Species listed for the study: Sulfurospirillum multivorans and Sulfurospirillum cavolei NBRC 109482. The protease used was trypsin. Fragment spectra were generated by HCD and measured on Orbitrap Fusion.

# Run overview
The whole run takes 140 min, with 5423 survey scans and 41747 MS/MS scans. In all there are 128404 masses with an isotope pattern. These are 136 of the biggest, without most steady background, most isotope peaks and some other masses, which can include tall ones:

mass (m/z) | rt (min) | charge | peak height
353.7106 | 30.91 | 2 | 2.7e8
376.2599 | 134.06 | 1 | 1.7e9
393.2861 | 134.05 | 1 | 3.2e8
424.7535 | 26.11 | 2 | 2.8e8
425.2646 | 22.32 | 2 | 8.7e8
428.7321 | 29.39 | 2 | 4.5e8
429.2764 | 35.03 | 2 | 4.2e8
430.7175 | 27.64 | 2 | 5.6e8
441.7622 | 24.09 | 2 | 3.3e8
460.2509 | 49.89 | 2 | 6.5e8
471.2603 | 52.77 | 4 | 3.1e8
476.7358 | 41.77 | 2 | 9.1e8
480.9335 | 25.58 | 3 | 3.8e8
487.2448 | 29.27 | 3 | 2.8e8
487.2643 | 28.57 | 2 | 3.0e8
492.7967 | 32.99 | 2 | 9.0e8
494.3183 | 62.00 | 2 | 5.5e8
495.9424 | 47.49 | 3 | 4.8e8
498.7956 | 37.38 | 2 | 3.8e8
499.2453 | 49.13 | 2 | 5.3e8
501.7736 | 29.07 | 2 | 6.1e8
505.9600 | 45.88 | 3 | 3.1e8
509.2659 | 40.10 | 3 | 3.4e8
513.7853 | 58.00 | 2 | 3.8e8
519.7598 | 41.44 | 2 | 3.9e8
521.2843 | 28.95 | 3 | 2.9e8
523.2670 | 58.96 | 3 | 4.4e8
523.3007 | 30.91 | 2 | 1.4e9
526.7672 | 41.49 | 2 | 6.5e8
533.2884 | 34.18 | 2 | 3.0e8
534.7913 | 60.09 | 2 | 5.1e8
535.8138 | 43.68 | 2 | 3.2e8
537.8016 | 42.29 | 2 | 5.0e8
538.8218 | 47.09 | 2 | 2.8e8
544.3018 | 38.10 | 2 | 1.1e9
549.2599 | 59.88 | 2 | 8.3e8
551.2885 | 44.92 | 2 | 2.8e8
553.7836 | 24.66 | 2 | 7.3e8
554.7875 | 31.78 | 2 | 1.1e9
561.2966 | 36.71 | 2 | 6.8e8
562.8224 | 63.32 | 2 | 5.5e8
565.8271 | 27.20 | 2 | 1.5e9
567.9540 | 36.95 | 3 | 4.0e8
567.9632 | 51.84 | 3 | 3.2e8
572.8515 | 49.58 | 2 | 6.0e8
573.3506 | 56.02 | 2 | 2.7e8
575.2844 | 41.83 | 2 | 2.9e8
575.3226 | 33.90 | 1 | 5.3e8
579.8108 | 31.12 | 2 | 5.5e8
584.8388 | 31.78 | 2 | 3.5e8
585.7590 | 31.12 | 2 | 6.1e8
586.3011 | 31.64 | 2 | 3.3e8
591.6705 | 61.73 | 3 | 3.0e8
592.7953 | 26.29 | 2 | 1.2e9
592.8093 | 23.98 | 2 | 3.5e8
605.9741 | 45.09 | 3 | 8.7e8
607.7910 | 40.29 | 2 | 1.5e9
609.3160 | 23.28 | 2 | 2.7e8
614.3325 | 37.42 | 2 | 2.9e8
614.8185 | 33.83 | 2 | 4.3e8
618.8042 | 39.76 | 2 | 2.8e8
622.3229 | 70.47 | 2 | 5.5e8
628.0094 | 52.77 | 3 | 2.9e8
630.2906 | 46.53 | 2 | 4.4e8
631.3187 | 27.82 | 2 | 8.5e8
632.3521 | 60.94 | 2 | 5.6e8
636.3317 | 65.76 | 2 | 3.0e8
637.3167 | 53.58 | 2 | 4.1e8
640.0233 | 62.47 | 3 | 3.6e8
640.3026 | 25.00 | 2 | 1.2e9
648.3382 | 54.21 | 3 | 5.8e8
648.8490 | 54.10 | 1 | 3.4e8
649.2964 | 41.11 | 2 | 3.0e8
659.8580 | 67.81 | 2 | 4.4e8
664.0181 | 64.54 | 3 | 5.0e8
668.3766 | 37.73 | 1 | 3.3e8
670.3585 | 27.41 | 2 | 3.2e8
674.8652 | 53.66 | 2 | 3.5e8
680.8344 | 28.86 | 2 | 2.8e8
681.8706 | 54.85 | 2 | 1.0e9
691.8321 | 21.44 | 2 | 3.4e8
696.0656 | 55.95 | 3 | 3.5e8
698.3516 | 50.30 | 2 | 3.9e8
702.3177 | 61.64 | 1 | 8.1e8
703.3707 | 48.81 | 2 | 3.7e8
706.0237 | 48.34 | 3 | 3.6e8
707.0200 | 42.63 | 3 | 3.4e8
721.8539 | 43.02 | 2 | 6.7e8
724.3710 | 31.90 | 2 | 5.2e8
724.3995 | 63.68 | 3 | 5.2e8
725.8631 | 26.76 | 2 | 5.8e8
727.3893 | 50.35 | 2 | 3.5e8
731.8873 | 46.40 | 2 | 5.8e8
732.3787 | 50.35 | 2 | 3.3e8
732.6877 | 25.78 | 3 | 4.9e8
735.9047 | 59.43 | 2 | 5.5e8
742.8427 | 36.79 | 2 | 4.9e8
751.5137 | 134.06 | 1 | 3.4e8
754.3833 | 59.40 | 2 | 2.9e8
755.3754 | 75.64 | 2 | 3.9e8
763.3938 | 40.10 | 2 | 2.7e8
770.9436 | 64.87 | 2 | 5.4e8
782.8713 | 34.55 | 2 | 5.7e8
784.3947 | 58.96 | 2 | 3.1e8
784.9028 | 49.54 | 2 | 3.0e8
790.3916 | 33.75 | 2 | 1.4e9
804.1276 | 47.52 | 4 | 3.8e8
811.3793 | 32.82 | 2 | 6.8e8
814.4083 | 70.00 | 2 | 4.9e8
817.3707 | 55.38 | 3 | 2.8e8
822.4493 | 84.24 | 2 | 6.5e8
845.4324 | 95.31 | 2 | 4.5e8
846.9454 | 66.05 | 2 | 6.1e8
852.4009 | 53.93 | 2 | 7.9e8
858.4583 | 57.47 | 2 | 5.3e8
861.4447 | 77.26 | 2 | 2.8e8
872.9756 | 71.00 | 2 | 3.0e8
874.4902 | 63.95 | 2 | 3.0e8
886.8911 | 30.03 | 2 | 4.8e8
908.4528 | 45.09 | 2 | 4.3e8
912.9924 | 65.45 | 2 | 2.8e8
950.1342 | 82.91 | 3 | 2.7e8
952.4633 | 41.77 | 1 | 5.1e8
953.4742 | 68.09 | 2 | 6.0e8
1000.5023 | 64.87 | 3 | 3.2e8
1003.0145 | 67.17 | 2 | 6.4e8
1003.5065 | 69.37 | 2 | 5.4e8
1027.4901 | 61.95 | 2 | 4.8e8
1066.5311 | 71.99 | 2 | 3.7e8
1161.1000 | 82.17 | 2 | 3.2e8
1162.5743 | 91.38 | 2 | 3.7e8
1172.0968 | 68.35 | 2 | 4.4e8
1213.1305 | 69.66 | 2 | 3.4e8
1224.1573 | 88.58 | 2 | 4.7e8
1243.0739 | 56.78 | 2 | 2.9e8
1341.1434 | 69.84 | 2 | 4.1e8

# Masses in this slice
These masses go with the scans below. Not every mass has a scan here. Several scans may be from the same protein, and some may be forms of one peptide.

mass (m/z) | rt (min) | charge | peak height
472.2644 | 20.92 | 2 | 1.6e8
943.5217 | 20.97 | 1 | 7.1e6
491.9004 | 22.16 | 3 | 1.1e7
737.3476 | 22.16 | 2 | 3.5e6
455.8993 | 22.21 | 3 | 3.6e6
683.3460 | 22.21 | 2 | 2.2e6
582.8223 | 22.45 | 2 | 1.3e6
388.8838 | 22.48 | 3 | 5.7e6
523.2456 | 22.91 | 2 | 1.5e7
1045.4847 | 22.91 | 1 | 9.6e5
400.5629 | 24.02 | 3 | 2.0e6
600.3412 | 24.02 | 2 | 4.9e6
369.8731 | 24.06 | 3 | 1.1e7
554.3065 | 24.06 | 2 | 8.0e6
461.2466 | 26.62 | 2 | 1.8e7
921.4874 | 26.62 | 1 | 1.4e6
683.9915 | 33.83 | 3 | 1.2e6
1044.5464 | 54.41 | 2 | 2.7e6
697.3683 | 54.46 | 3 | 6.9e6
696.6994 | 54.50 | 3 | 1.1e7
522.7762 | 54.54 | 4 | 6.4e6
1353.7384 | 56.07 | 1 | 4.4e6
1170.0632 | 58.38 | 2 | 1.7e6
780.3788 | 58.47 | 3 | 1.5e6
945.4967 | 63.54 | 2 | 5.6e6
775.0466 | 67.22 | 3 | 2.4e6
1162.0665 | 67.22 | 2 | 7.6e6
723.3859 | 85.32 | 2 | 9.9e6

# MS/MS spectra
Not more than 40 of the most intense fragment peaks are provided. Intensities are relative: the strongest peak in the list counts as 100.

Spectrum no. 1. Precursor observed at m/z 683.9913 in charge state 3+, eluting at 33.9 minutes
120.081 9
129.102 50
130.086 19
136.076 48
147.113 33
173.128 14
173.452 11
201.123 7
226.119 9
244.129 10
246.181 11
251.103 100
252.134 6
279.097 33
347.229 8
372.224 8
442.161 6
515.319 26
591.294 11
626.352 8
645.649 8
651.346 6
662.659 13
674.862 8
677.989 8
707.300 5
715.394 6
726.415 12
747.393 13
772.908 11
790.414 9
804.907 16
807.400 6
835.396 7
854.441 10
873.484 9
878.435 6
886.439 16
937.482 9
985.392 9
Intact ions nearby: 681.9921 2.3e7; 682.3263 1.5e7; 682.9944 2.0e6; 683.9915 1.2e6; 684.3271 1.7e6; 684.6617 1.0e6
Ions assigned: 147.113: y1 +K | 246.181: y2 +V | 347.229: y3 +T | 515.319: y5 +PA | 790.414: y7 +M(ox)Q | 937.482: y8 +F | 747.393: y13 2+ | 804.907: y14 2+ +D | 886.439: y15 2+ +Y | 591.294: y15 3+ | 645.649: y16 3+ +Y | 279.097: b2 +DY | 442.161: b3 +Y | 985.392: b8 | 129.102: y1-H2O | 130.086: y1-NH3 | 201.123: y4-NH3 2+ | 626.352: y6-NH3 | 726.415: y7-CH4SO | 873.484: y8-CH4SO | 715.394: y13-CH4SO 2+ | 772.908: y14-CH4SO 2+ | 854.441: y15-CH4SO 2+ | 251.103: a2 | 662.659: p-CH4SO 3+ | 677.989: p-H2O 3+ | 226.119: QP internal | 244.129: DK internal | 120.081: imm. F | 136.076: imm. Y
Candidate: DYYDKNADKFM(ox)QPATVK
Confidence: 0.99

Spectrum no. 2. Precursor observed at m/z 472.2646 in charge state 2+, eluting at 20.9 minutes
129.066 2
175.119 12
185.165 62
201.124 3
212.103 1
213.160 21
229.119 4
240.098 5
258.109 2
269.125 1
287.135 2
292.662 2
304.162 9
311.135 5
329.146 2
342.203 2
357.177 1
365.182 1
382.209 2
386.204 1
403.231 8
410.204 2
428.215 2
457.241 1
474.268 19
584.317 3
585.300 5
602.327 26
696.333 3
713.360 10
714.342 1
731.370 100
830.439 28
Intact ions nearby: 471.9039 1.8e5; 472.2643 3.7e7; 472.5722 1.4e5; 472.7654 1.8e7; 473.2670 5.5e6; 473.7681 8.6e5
Ions assigned: 175.119: y1 +R | 304.162: y2 +E | 403.231: y3 +V | 474.268: y4 +A | 602.327: y5 +Q | 731.370: y6 +E | 830.439: y7 +V | 213.160: b2 +IV | 342.203: b3 +E | 287.135: y2-NH3 | 386.204: y3-NH3 | 457.241: y4-NH3 | 584.317: y5-H2O | 585.300: y5-NH3 | 292.662: y5-H2O 2+ | 713.360: y6-H2O | 714.342: y6-NH3 | 185.165: a2 | 201.124: VE-CO internal | 229.119: VE internal | 240.098: EQ-H2O internal | 258.109: EQ internal | 311.135: EQA-H2O internal | 329.146: EQA internal | 357.177: VEQ internal | 428.215: VEQA internal
Candidate: IVEQAVER
Confidence: 0.99

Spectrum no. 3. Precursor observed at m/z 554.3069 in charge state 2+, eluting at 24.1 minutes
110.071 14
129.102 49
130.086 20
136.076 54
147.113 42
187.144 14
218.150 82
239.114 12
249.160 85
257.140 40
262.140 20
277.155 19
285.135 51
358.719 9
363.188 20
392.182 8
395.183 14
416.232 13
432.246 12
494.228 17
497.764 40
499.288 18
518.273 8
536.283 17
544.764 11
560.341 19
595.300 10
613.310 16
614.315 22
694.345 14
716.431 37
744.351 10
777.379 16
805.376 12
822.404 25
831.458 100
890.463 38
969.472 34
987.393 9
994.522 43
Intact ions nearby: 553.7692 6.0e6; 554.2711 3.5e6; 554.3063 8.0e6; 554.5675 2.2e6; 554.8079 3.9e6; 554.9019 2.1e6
Ions assigned: 147.113: y1 +K | 218.150: y2 +A | 432.246: y4 +VD | 560.341: y5 +K | 716.431: y7 +GV | 358.719: y7 2+ | 831.458: y8 +D | 416.232: y8 2+ | 994.522: y9 +Y | 497.764: y9 2+ | 277.155: b2 +IY | 392.182: b3 +D | 890.463: b8 | 129.102: y1-H2O | 130.086: y1-NH3 | 249.160: a2 | 136.076: imm. Y
Candidate: IYDGVKVDAK
Confidence: 0.99

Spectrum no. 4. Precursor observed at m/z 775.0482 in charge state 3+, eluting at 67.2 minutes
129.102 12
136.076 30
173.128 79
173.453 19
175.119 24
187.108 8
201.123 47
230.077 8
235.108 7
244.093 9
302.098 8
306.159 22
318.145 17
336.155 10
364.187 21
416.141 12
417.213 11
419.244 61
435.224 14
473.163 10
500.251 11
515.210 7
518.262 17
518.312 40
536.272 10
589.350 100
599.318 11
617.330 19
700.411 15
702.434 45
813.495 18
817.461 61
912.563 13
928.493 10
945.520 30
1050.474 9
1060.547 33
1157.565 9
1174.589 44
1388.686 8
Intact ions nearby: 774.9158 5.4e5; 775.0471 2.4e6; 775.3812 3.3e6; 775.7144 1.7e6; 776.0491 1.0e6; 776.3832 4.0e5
Ions assigned: 175.119: y1 +R | 306.159: y2 +M | 419.244: y3 +L | 518.312: y4 +V | 589.350: y5 +A | 702.434: y6 +I | 817.461: y7 +D | 945.520: y8 +Q | 1060.547: y9 +D | 1174.589: y10 +N | 1388.686: y12 +DV | 201.123: b2 +TV | 364.187: b3 +Y | 435.224: b4 +A | 536.272: b5 +T | 1050.474: b10 | 928.493: y8-NH3 | 1157.565: y10-NH3 | 417.213: b4-H2O | 518.262: b5-H2O | 617.330: b6-H2O | 173.128: a2 | 230.077: ND internal | 235.108: YA internal | 244.093: DQ internal | 302.098: GED internal | 318.145: YAT-H2O internal | 336.155: YAT internal | 416.141: NGED internal | 473.163: NDQD internal | 136.076: imm. Y
Candidate: TVYATVNGEDVNDQDIAVLMR
Confidence: 0.99

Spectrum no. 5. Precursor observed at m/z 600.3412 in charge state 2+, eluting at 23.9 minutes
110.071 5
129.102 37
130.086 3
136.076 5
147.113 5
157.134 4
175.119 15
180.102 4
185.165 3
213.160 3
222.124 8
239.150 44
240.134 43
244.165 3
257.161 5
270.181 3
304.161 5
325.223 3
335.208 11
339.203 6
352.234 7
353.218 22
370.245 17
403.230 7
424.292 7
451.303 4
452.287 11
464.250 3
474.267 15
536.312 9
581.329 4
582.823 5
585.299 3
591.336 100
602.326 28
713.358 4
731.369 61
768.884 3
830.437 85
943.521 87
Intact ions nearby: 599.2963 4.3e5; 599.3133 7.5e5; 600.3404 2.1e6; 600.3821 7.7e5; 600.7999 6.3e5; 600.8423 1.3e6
Against scan 2, the neutral mass is about 256.15 Da heavier. The peaks in common include that scan's y1, y2, y3, y4, y5, y6 and y7.
Ions assigned: 175.119: y1 +R | 304.161: y2 +E | 403.230: y3 +V | 474.267: y4 +A | 602.326: y5 +Q | 731.369: y6 +E | 830.437: y7 +V | 943.521: y8 +I | 536.312: y9 2+ +K | 257.161: b2 +QK | 370.245: b3 +I | 585.299: y5-NH3 | 713.358: y6-H2O | 239.150: b2-H2O | 240.134: b2-NH3 | 352.234: b3-H2O | 353.218: b3-NH3 | 451.303: b4-H2O | 452.287: b4-NH3 | 581.329: b5-NH3 | 591.336: p-H2O 2+ | 185.165: IV-CO internal | 213.160: IV internal
Candidate: QKIVEQAVER
Confidence: 0.99

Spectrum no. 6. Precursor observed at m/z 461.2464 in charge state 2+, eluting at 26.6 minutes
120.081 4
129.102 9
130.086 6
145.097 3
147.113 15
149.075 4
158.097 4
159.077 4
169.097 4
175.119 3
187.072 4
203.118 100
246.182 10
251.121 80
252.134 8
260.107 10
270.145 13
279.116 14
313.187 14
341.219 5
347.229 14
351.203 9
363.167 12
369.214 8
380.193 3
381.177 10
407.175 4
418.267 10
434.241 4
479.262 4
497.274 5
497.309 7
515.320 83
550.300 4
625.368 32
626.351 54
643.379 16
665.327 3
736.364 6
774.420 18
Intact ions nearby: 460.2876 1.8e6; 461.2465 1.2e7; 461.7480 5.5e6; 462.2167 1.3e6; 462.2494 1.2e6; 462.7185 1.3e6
Relative to scan 1, this peptide measures about 1128.47 Da lighter. Shared peaks include that scan's y1, y2, y3 and y5.
Ions assigned: 147.113: y1 +K | 246.182: y2 +V | 347.229: y3 +T | 418.267: y4 +A | 515.320: y5 +P | 643.379: y6 +Q | 774.420: y7 +M | 279.116: b2 +FM | 407.175: b3 +Q | 129.102: y1-H2O | 130.086: y1-NH3 | 497.309: y5-H2O | 625.368: y6-H2O | 626.351: y6-NH3 | 313.187: y6-H2O 2+ | 251.121: a2 | 169.097: PA internal | 252.134: PAT-H2O internal | 260.107: MQ internal | 270.145: PAT internal | 369.214: PATV internal | 120.081: imm. F
Candidate: FMQPATVK
Confidence: 0.99

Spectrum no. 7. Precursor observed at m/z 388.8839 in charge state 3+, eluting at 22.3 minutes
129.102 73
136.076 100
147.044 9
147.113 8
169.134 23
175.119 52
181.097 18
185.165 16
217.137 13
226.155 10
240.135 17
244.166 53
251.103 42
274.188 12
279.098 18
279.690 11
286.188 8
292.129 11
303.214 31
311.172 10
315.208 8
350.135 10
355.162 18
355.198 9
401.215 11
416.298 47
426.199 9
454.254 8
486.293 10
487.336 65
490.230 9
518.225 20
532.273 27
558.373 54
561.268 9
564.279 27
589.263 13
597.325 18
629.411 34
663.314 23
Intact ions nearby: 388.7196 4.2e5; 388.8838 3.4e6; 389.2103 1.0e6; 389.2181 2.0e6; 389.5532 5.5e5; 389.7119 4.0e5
Ions assigned: 175.119: y1 +R | 303.214: y2 +K | 416.298: y3 +L | 487.336: y4 +A | 558.373: y5 +A | 279.690: y5 2+ | 629.411: y6 +A | 315.208: y6 2+ | 454.254: y8 2+ +DY | 286.188: y2-NH3 | 240.135: b2-H2O | 355.162: b3-H2O | 518.225: b4-H2O | 589.263: b5-H2O | 251.103: DY-CO internal | 279.098: DY internal | 350.135: DYA internal | 136.076: imm. Y
Candidate: EKDYAAALKR
Confidence: 0.99

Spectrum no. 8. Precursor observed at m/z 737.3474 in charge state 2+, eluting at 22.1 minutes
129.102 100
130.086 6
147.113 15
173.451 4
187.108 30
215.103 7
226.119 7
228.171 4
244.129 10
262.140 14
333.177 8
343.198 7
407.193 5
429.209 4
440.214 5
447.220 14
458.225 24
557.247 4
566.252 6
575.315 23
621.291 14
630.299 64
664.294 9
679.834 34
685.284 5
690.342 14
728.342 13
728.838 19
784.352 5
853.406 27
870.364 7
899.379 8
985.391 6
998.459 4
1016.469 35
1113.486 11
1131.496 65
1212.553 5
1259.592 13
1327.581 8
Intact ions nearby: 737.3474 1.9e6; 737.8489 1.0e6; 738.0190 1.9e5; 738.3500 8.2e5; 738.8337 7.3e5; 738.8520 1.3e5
Ions assigned: 147.113: y1 +K | 262.140: y2 +D | 333.177: y3 +A | 447.220: y4 +N | 575.315: y5 +K | 690.342: y6 +D | 853.406: y7 +Y | 1016.469: y8 +Y | 1131.496: y9 +D | 566.252: y9 2+ | 1259.592: y10 +K | 630.299: y10 2+ | 679.834: y11 2+ +V | 215.103: b2 +DV | 343.198: b3 +K | 458.225: b4 +D | 621.291: b5 +Y | 784.352: b6 +Y | 899.379: b7 +D | 1212.553: b10 +KNA | 1327.581: b11 +D | 664.294: b11 2+ | 129.102: y1-H2O | 130.086: y1-NH3 | 244.129: y2-H2O | 429.209: y4-H2O | 998.459: y8-H2O | 1113.486: y9-H2O | 557.247: y9-H2O 2+ | 440.214: b4-H2O | 187.108: a2 | 728.342: p-H2O 2+ | 728.838: p-NH3 2+ | 228.171: VK internal | 407.193: KDY internal
Candidate: DVKDYYDKNADK
Confidence: 0.99

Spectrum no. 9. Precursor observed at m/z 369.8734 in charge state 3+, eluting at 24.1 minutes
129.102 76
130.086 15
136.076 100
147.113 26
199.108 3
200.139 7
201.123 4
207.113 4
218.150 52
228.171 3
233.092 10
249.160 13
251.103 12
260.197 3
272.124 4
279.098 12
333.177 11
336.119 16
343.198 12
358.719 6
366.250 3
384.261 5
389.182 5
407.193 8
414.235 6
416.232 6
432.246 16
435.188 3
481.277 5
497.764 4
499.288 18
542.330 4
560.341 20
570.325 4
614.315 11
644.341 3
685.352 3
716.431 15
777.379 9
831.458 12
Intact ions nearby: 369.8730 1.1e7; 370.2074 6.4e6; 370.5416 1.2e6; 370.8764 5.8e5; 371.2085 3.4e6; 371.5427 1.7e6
Same neutral mass as scan 3, in a different charge state and at about the same time. Shared peaks include scan 3's y2, y4, y5, y7, y7 2+, y8, y8 2+ and y9 2+.
Ions assigned: 147.113: y1 +K | 218.150: y2 +A | 333.177: y3 +D | 432.246: y4 +V | 560.341: y5 +K | 716.431: y7 +GV | 358.719: y7 2+ | 831.458: y8 +D | 416.232: y8 2+ | 497.764: y9 2+ +Y | 129.102: y1-H2O | 130.086: y1-NH3 | 200.139: y2-H2O | 201.123: y2-NH3 | 414.235: y4-H2O | 542.330: y5-H2O | 249.160: a2 | 228.171: VK internal | 251.103: YD-CO internal | 272.124: DGV internal | 279.098: YD internal | 336.119: YDG internal | 343.198: KVD internal | 384.261: GVKV internal | 435.188: YDGV internal | 136.076: imm. Y
Candidate: IYDGVKVDAK
Confidence: 0.99

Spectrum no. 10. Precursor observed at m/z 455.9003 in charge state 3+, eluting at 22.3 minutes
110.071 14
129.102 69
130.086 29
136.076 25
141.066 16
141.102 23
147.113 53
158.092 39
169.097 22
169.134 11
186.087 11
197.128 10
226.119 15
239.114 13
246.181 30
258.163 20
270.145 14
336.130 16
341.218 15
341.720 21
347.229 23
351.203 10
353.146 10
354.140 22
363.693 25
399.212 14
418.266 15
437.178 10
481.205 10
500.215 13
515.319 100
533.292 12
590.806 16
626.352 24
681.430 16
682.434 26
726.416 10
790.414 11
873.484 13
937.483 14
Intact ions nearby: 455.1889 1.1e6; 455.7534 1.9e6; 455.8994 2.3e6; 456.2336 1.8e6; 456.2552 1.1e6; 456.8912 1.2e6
Against scan 1, the neutral mass is about 684.27 Da lighter. Recurring here: scan 1's y1, y2, y3, y5, y7 and y8.
Ions assigned: 147.113: y1 +K | 246.181: y2 +V | 347.229: y3 +T | 418.266: y4 +A | 515.319: y5 +P | 258.163: y5 2+ | 790.414: y7 +M(ox)Q | 937.483: y8 +F | 533.292: y9 2+ +K | 590.806: y10 2+ +D | 186.087: b2 +NA | 129.102: y1-H2O | 130.086: y1-NH3 | 626.352: y6-NH3 | 726.416: y7-CH4SO | 873.484: y8-CH4SO | 158.092: a2 | 141.102: PA-CO internal | 169.097: PA internal | 226.119: QP internal | 270.145: PAT internal
Candidate: NADKFM(ox)QPATVK
Confidence: 0.99

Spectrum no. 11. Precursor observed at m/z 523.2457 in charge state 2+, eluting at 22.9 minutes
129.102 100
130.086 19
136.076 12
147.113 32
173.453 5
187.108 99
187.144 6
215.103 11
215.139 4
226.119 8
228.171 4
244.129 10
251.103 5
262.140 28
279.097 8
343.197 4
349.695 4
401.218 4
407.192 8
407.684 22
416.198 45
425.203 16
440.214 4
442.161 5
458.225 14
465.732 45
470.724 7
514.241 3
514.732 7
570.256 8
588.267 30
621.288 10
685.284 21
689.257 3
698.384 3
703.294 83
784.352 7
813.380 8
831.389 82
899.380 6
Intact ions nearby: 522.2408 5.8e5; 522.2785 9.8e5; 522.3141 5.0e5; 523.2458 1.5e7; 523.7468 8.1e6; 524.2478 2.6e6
Compared with scan 8, this peptide measures about 428.20 Da lighter. The peaks in common include scan 8's b2, b3, b4, b5, b6, b7, y1 and y2. Moved by the same mass, divided by the ion's charge: scan 8's y7 to 425.203 (y3 here), y8 to 588.267 (y4 here), y9 to 703.294 (y5 here), y10 to 831.389 (y6 here), y10 2+ to 416.198 (y6 2+ here).
Ions assigned: 147.113: y1 +K | 262.140: y2 +D | 425.203: y3 +Y | 588.267: y4 +Y | 703.294: y5 +D | 831.389: y6 +K | 416.198: y6 2+ | 465.732: y7 2+ +V | 215.103: b2 +DV | 343.197: b3 +K | 458.225: b4 +D | 621.288: b5 +Y | 784.352: b6 +Y | 899.380: b7 +D | 129.102: y1-H2O | 130.086: y1-NH3 | 244.129: y2-H2O | 407.192: y3-H2O | 570.256: y4-H2O | 685.284: y5-H2O | 813.380: y6-H2O | 407.684: y6-NH3 2+ | 440.214: b4-H2O | 187.108: a2 | 514.241: p-H2O 2+ | 514.732: p-NH3 2+ | 228.171: VK internal | 251.103: DY-CO internal | 279.097: DY internal | 442.161: DYY internal | 136.076: imm. Y
Candidate: DVKDYYDK
Confidence: 0.99

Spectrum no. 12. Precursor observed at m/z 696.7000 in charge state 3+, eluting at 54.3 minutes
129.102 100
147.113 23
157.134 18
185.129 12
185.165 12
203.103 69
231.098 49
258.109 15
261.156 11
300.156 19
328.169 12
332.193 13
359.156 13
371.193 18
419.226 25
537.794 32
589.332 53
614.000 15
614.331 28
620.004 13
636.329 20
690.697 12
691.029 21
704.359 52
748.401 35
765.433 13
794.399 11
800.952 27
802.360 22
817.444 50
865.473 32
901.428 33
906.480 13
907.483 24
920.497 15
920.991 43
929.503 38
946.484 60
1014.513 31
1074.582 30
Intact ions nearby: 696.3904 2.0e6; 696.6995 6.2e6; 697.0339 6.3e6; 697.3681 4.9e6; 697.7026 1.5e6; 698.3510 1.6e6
Ions assigned: 147.113: y1 +K | 332.193: y3 +GQ | 419.226: y4 +S | 589.332: y6 +GL | 704.359: y7 +D | 817.444: y8 +L | 946.484: y9 +E | 1074.582: y10 +K | 537.794: y10 2+ | 765.433: y14 2+ | 800.952: y15 2+ +A | 865.473: y16 2+ +E | 929.503: y17 2+ +Q | 620.004: y17 3+ | 231.098: b2 +TE | 359.156: b3 +Q | 802.360: b7 | 901.428: b8 +V | 1014.513: b9 +I | 636.329: b11 2+ +KE | 129.102: y1-H2O | 920.497: y17-H2O 2+ | 920.991: y17-NH3 2+ | 203.103: a2 | 690.697: p-H2O 3+ | 691.029: p-NH3 3+ | 258.109: EQ internal
Candidate: TEQEAKDVIKELDGLSGQK
Confidence: 0.99

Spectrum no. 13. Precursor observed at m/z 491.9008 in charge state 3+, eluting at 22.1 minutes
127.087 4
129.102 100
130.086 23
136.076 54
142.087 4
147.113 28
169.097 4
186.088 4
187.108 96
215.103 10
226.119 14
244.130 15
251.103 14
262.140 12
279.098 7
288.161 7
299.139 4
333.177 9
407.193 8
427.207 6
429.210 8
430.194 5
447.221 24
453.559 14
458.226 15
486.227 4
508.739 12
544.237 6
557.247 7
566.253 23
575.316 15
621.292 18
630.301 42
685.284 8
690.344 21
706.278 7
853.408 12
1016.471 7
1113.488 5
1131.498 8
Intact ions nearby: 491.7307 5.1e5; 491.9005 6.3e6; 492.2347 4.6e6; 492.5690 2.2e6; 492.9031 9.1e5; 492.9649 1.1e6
The same neutral mass as scan 8, in a different charge state and at about the same time. The peaks in common include scan 8's y4, y5, y6, y7, y8, y9, y9 2+ and y10 2+.
Ions assigned: 147.113: y1 +K | 262.140: y2 +D | 333.177: y3 +A | 447.221: y4 +N | 575.316: y5 +K | 288.161: y5 2+ | 690.344: y6 +D | 853.408: y7 +Y | 427.207: y7 2+ | 1016.471: y8 +Y | 508.739: y8 2+ | 1131.498: y9 +D | 566.253: y9 2+ | 630.301: y10 2+ +K | 453.559: y11 3+ +V | 215.103: b2 +DV | 458.226: b4 +KD | 621.292: b5 +Y | 129.102: y1-H2O | 130.086: y1-NH3 | 244.130: y2-H2O | 429.210: y4-H2O | 430.194: y4-NH3 | 1113.488: y9-H2O | 557.247: y9-H2O 2+ | 187.108: a2 | 486.227: p-NH3 3+ | 186.088: NA internal | 251.103: DY-CO internal | 279.098: DY internal | 407.193: KDY internal | 136.076: imm. Y
Candidate: DVKDYYDKNADK
Confidence: 0.99

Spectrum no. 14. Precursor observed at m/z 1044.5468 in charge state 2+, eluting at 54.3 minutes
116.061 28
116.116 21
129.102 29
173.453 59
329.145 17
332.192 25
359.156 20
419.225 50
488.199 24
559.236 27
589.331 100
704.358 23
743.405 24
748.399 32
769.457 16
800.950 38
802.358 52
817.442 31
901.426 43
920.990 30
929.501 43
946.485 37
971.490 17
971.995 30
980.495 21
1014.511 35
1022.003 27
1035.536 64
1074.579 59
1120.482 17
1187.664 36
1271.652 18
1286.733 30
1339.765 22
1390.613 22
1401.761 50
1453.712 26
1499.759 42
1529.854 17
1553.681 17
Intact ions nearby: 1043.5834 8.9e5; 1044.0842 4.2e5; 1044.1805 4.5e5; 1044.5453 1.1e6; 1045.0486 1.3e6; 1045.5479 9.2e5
Same neutral mass as scan 12, at another charge and at about the same time. Recurring here: that scan's y4, y6, y7, y8, y9, y10, y15 2+ and y17 2+.
Ions assigned: 332.192: y3 +GQK | 419.225: y4 +S | 589.331: y6 +GL | 704.358: y7 +D | 817.442: y8 +L | 946.485: y9 +E | 1074.579: y10 +K | 1187.664: y11 +I | 1286.733: y12 +V | 1401.761: y13 +D | 1529.854: y14 +K | 800.950: y15 2+ +A | 929.501: y17 2+ +QE | 359.156: b3 +TEQ | 488.199: b4 +E | 559.236: b5 +A | 802.358: b7 +KD | 901.426: b8 +V | 1014.511: b9 +I | 1271.652: b11 +KE | 1499.759: b13 +LD | 971.490: b18 2+ | 129.102: y1-H2O | 920.990: y17-NH3 2+ | 1035.536: p-H2O 2+ | 329.145: QEA internal | 971.995: b18 2+ 13C
Candidate: TEQEAKDVIKELDGLSGQK
Confidence: 0.99

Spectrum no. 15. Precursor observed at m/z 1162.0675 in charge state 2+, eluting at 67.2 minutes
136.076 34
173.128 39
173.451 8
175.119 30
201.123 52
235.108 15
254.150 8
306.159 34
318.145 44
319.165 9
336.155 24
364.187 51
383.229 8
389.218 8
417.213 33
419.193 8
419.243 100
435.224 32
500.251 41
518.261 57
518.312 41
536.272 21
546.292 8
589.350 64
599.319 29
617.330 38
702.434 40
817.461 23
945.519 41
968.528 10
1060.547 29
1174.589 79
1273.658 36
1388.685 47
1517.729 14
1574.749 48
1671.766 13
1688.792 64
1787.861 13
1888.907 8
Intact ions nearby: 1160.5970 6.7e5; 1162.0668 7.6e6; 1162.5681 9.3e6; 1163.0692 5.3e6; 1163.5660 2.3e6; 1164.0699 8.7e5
Same neutral mass as scan 4, at another charge and at about the same time. Recurring here: that scan's y4, y5, y6, y7, y8, y9, y10 and y12.
Ions assigned: 175.119: y1 +R | 306.159: y2 +M | 419.243: y3 +L | 518.312: y4 +V | 589.350: y5 +A | 702.434: y6 +I | 817.461: y7 +D | 945.519: y8 +Q | 1060.547: y9 +D | 1174.589: y10 +N | 1273.658: y11 +V | 1388.685: y12 +D | 1517.729: y13 +E | 1574.749: y14 +G | 1688.792: y15 +N | 1787.861: y16 +V | 1888.907: y17 +T | 201.123: b2 +TV | 364.187: b3 +Y | 435.224: b4 +A | 536.272: b5 +T | 1671.766: y15-NH3 | 417.213: b4-H2O | 518.261: b5-H2O | 617.330: b6-H2O | 173.128: a2 | 235.108: YA internal | 318.145: YAT-H2O internal | 336.155: YAT internal | 136.076: imm. Y
Candidate: TVYATVNGEDVNDQDIAVLMR
Confidence: 0.99

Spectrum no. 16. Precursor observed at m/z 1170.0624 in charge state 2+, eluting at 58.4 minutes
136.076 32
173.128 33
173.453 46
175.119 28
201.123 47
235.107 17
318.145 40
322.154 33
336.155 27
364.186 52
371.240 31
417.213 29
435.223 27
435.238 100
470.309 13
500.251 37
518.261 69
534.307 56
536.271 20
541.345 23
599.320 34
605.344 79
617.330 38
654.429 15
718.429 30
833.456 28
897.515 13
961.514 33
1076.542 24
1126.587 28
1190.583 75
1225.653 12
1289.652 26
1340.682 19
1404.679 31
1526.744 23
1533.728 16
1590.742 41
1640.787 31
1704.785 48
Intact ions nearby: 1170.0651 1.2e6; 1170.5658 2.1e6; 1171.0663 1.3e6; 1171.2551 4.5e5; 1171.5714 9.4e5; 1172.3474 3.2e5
Against scan 4, the neutral mass is about 15.99 Da heavier. The peaks in common include scan 4's b2, b3, b4, b5 and y1. Shifted by that mass: that scan's y2 to 322.154, y3 to 435.238, y4 to 534.307, y5 to 605.344, y6 to 718.429.
Ions assigned: 175.119: y1 +R | 322.154: y2 +M(ox) | 435.238: y3 +L | 534.307: y4 +V | 605.344: y5 +A | 718.429: y6 +I | 833.456: y7 +D | 961.514: y8 +Q | 1076.542: y9 +D | 1190.583: y10 +N | 1289.652: y11 +V | 1404.679: y12 +D | 1533.728: y13 +E | 1590.742: y14 +G | 1704.785: y15 +N | 201.123: b2 +TV | 364.186: b3 +Y | 435.223: b4 +A | 536.271: b5 +T | 371.240: y3-CH4SO | 470.309: y4-CH4SO | 541.345: y5-CH4SO | 654.429: y6-CH4SO | 897.515: y8-CH4SO | 1126.587: y10-CH4SO | 1225.653: y11-CH4SO | 1340.682: y12-CH4SO | 1526.744: y14-CH4SO | 1640.787: y15-CH4SO | 417.213: b4-H2O | 518.261: b5-H2O | 617.330: b6-H2O | 173.128: a2 | 235.107: YA internal | 318.145: YAT-H2O internal | 336.155: YAT internal | 136.076: imm. Y
Candidate: TVYATVNGEDVNDQDIAVLM(ox)R
Confidence: 0.99

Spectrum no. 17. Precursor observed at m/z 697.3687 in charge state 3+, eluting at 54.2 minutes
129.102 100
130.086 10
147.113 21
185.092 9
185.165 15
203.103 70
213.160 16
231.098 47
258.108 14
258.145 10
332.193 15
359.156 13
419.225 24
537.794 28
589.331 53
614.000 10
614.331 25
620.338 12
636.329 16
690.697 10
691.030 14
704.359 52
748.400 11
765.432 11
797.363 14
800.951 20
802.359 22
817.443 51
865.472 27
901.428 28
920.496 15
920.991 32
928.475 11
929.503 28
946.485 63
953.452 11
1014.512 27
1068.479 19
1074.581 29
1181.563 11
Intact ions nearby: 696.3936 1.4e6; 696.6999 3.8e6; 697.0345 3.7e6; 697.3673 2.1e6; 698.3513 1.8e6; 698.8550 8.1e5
Ions assigned: 147.113: y1 +K | 332.193: y3 +GQ | 419.225: y4 +S | 589.331: y6 +GL | 704.359: y7 +D | 817.443: y8 +L | 946.485: y9 +E | 1074.581: y10 +K | 537.794: y10 2+ | 765.432: y14 2+ | 800.951: y15 2+ +A | 865.472: y16 2+ +E | 929.503: y17 2+ +Q | 231.098: b2 +TE | 359.156: b3 +Q | 802.359: b7 | 901.428: b8 +V | 1014.512: b9 +I | 636.329: b11 2+ +KE | 129.102: y1-H2O | 130.086: y1-NH3 | 258.145: y2-NH3 | 928.475: y9-H2O | 920.496: y17-H2O 2+ | 920.991: y17-NH3 2+ | 203.103: a2 | 690.697: p-H2O 3+ | 691.030: p-NH3 3+ | 185.165: VI-CO internal | 213.160: VI internal | 258.108: EQ internal
Candidate: TEQEAKDVIKELDGLSGQK as its M+2 isotope
Confidence: 0.99

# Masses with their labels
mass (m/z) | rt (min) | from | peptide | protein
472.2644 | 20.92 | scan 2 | IVEQAVER | ppiD
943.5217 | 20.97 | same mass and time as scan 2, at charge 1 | IVEQAVER | ppiD
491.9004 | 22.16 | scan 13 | DVKDYYDKNADK | ppiD
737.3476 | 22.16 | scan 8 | DVKDYYDKNADK | ppiD
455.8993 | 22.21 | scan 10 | NADKFM(ox)QPATVK | ppiD
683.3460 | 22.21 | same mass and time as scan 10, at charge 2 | NADKFM(ox)QPATVK | ppiD
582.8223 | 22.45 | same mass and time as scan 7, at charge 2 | EKDYAAALKR | ppiD
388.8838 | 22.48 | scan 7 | EKDYAAALKR | ppiD
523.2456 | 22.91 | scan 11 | DVKDYYDK | ppiD
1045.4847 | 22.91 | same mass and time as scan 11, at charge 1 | DVKDYYDK | ppiD
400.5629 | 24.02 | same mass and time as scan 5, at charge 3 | QKIVEQAVER | ppiD
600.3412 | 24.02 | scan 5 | QKIVEQAVER | ppiD
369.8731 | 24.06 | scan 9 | IYDGVKVDAK | ppiD
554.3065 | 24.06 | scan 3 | IYDGVKVDAK | ppiD
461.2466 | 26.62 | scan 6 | FMQPATVK | ppiD
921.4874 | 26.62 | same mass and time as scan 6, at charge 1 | FMQPATVK | ppiD
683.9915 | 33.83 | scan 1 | DYYDKNADKFM(ox)QPATVK | ppiD
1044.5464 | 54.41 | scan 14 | TEQEAKDVIKELDGLSGQK | ppiD
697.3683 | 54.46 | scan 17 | TEQEAKDVIKELDGLSGQK as its M+2 isotope | ppiD
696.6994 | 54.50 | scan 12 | TEQEAKDVIKELDGLSGQK | ppiD
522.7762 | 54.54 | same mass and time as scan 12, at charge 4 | TEQEAKDVIKELDGLSGQK | ppiD
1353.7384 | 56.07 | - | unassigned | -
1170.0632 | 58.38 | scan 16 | TVYATVNGEDVNDQDIAVLM(ox)R | ppiD
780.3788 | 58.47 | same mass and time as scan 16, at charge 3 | TVYATVNGEDVNDQDIAVLM(ox)R | ppiD
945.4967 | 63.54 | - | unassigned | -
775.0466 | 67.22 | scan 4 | TVYATVNGEDVNDQDIAVLMR | ppiD
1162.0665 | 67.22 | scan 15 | TVYATVNGEDVNDQDIAVLMR | ppiD
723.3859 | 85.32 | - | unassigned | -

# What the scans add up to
- Scans 1, 2, 3, 4, 5, 6, 7, 8, 9, 10, 11, 12, 13, 14, 15, 16 and 17: 11 peptides of Peptidyl-prolyl cis-trans isomerase ppiD (ppiD, A0AA86AM05). These scans cover residues 21-41, 57-66, 81-90, 104-133 and 141-159 of its 270 residues.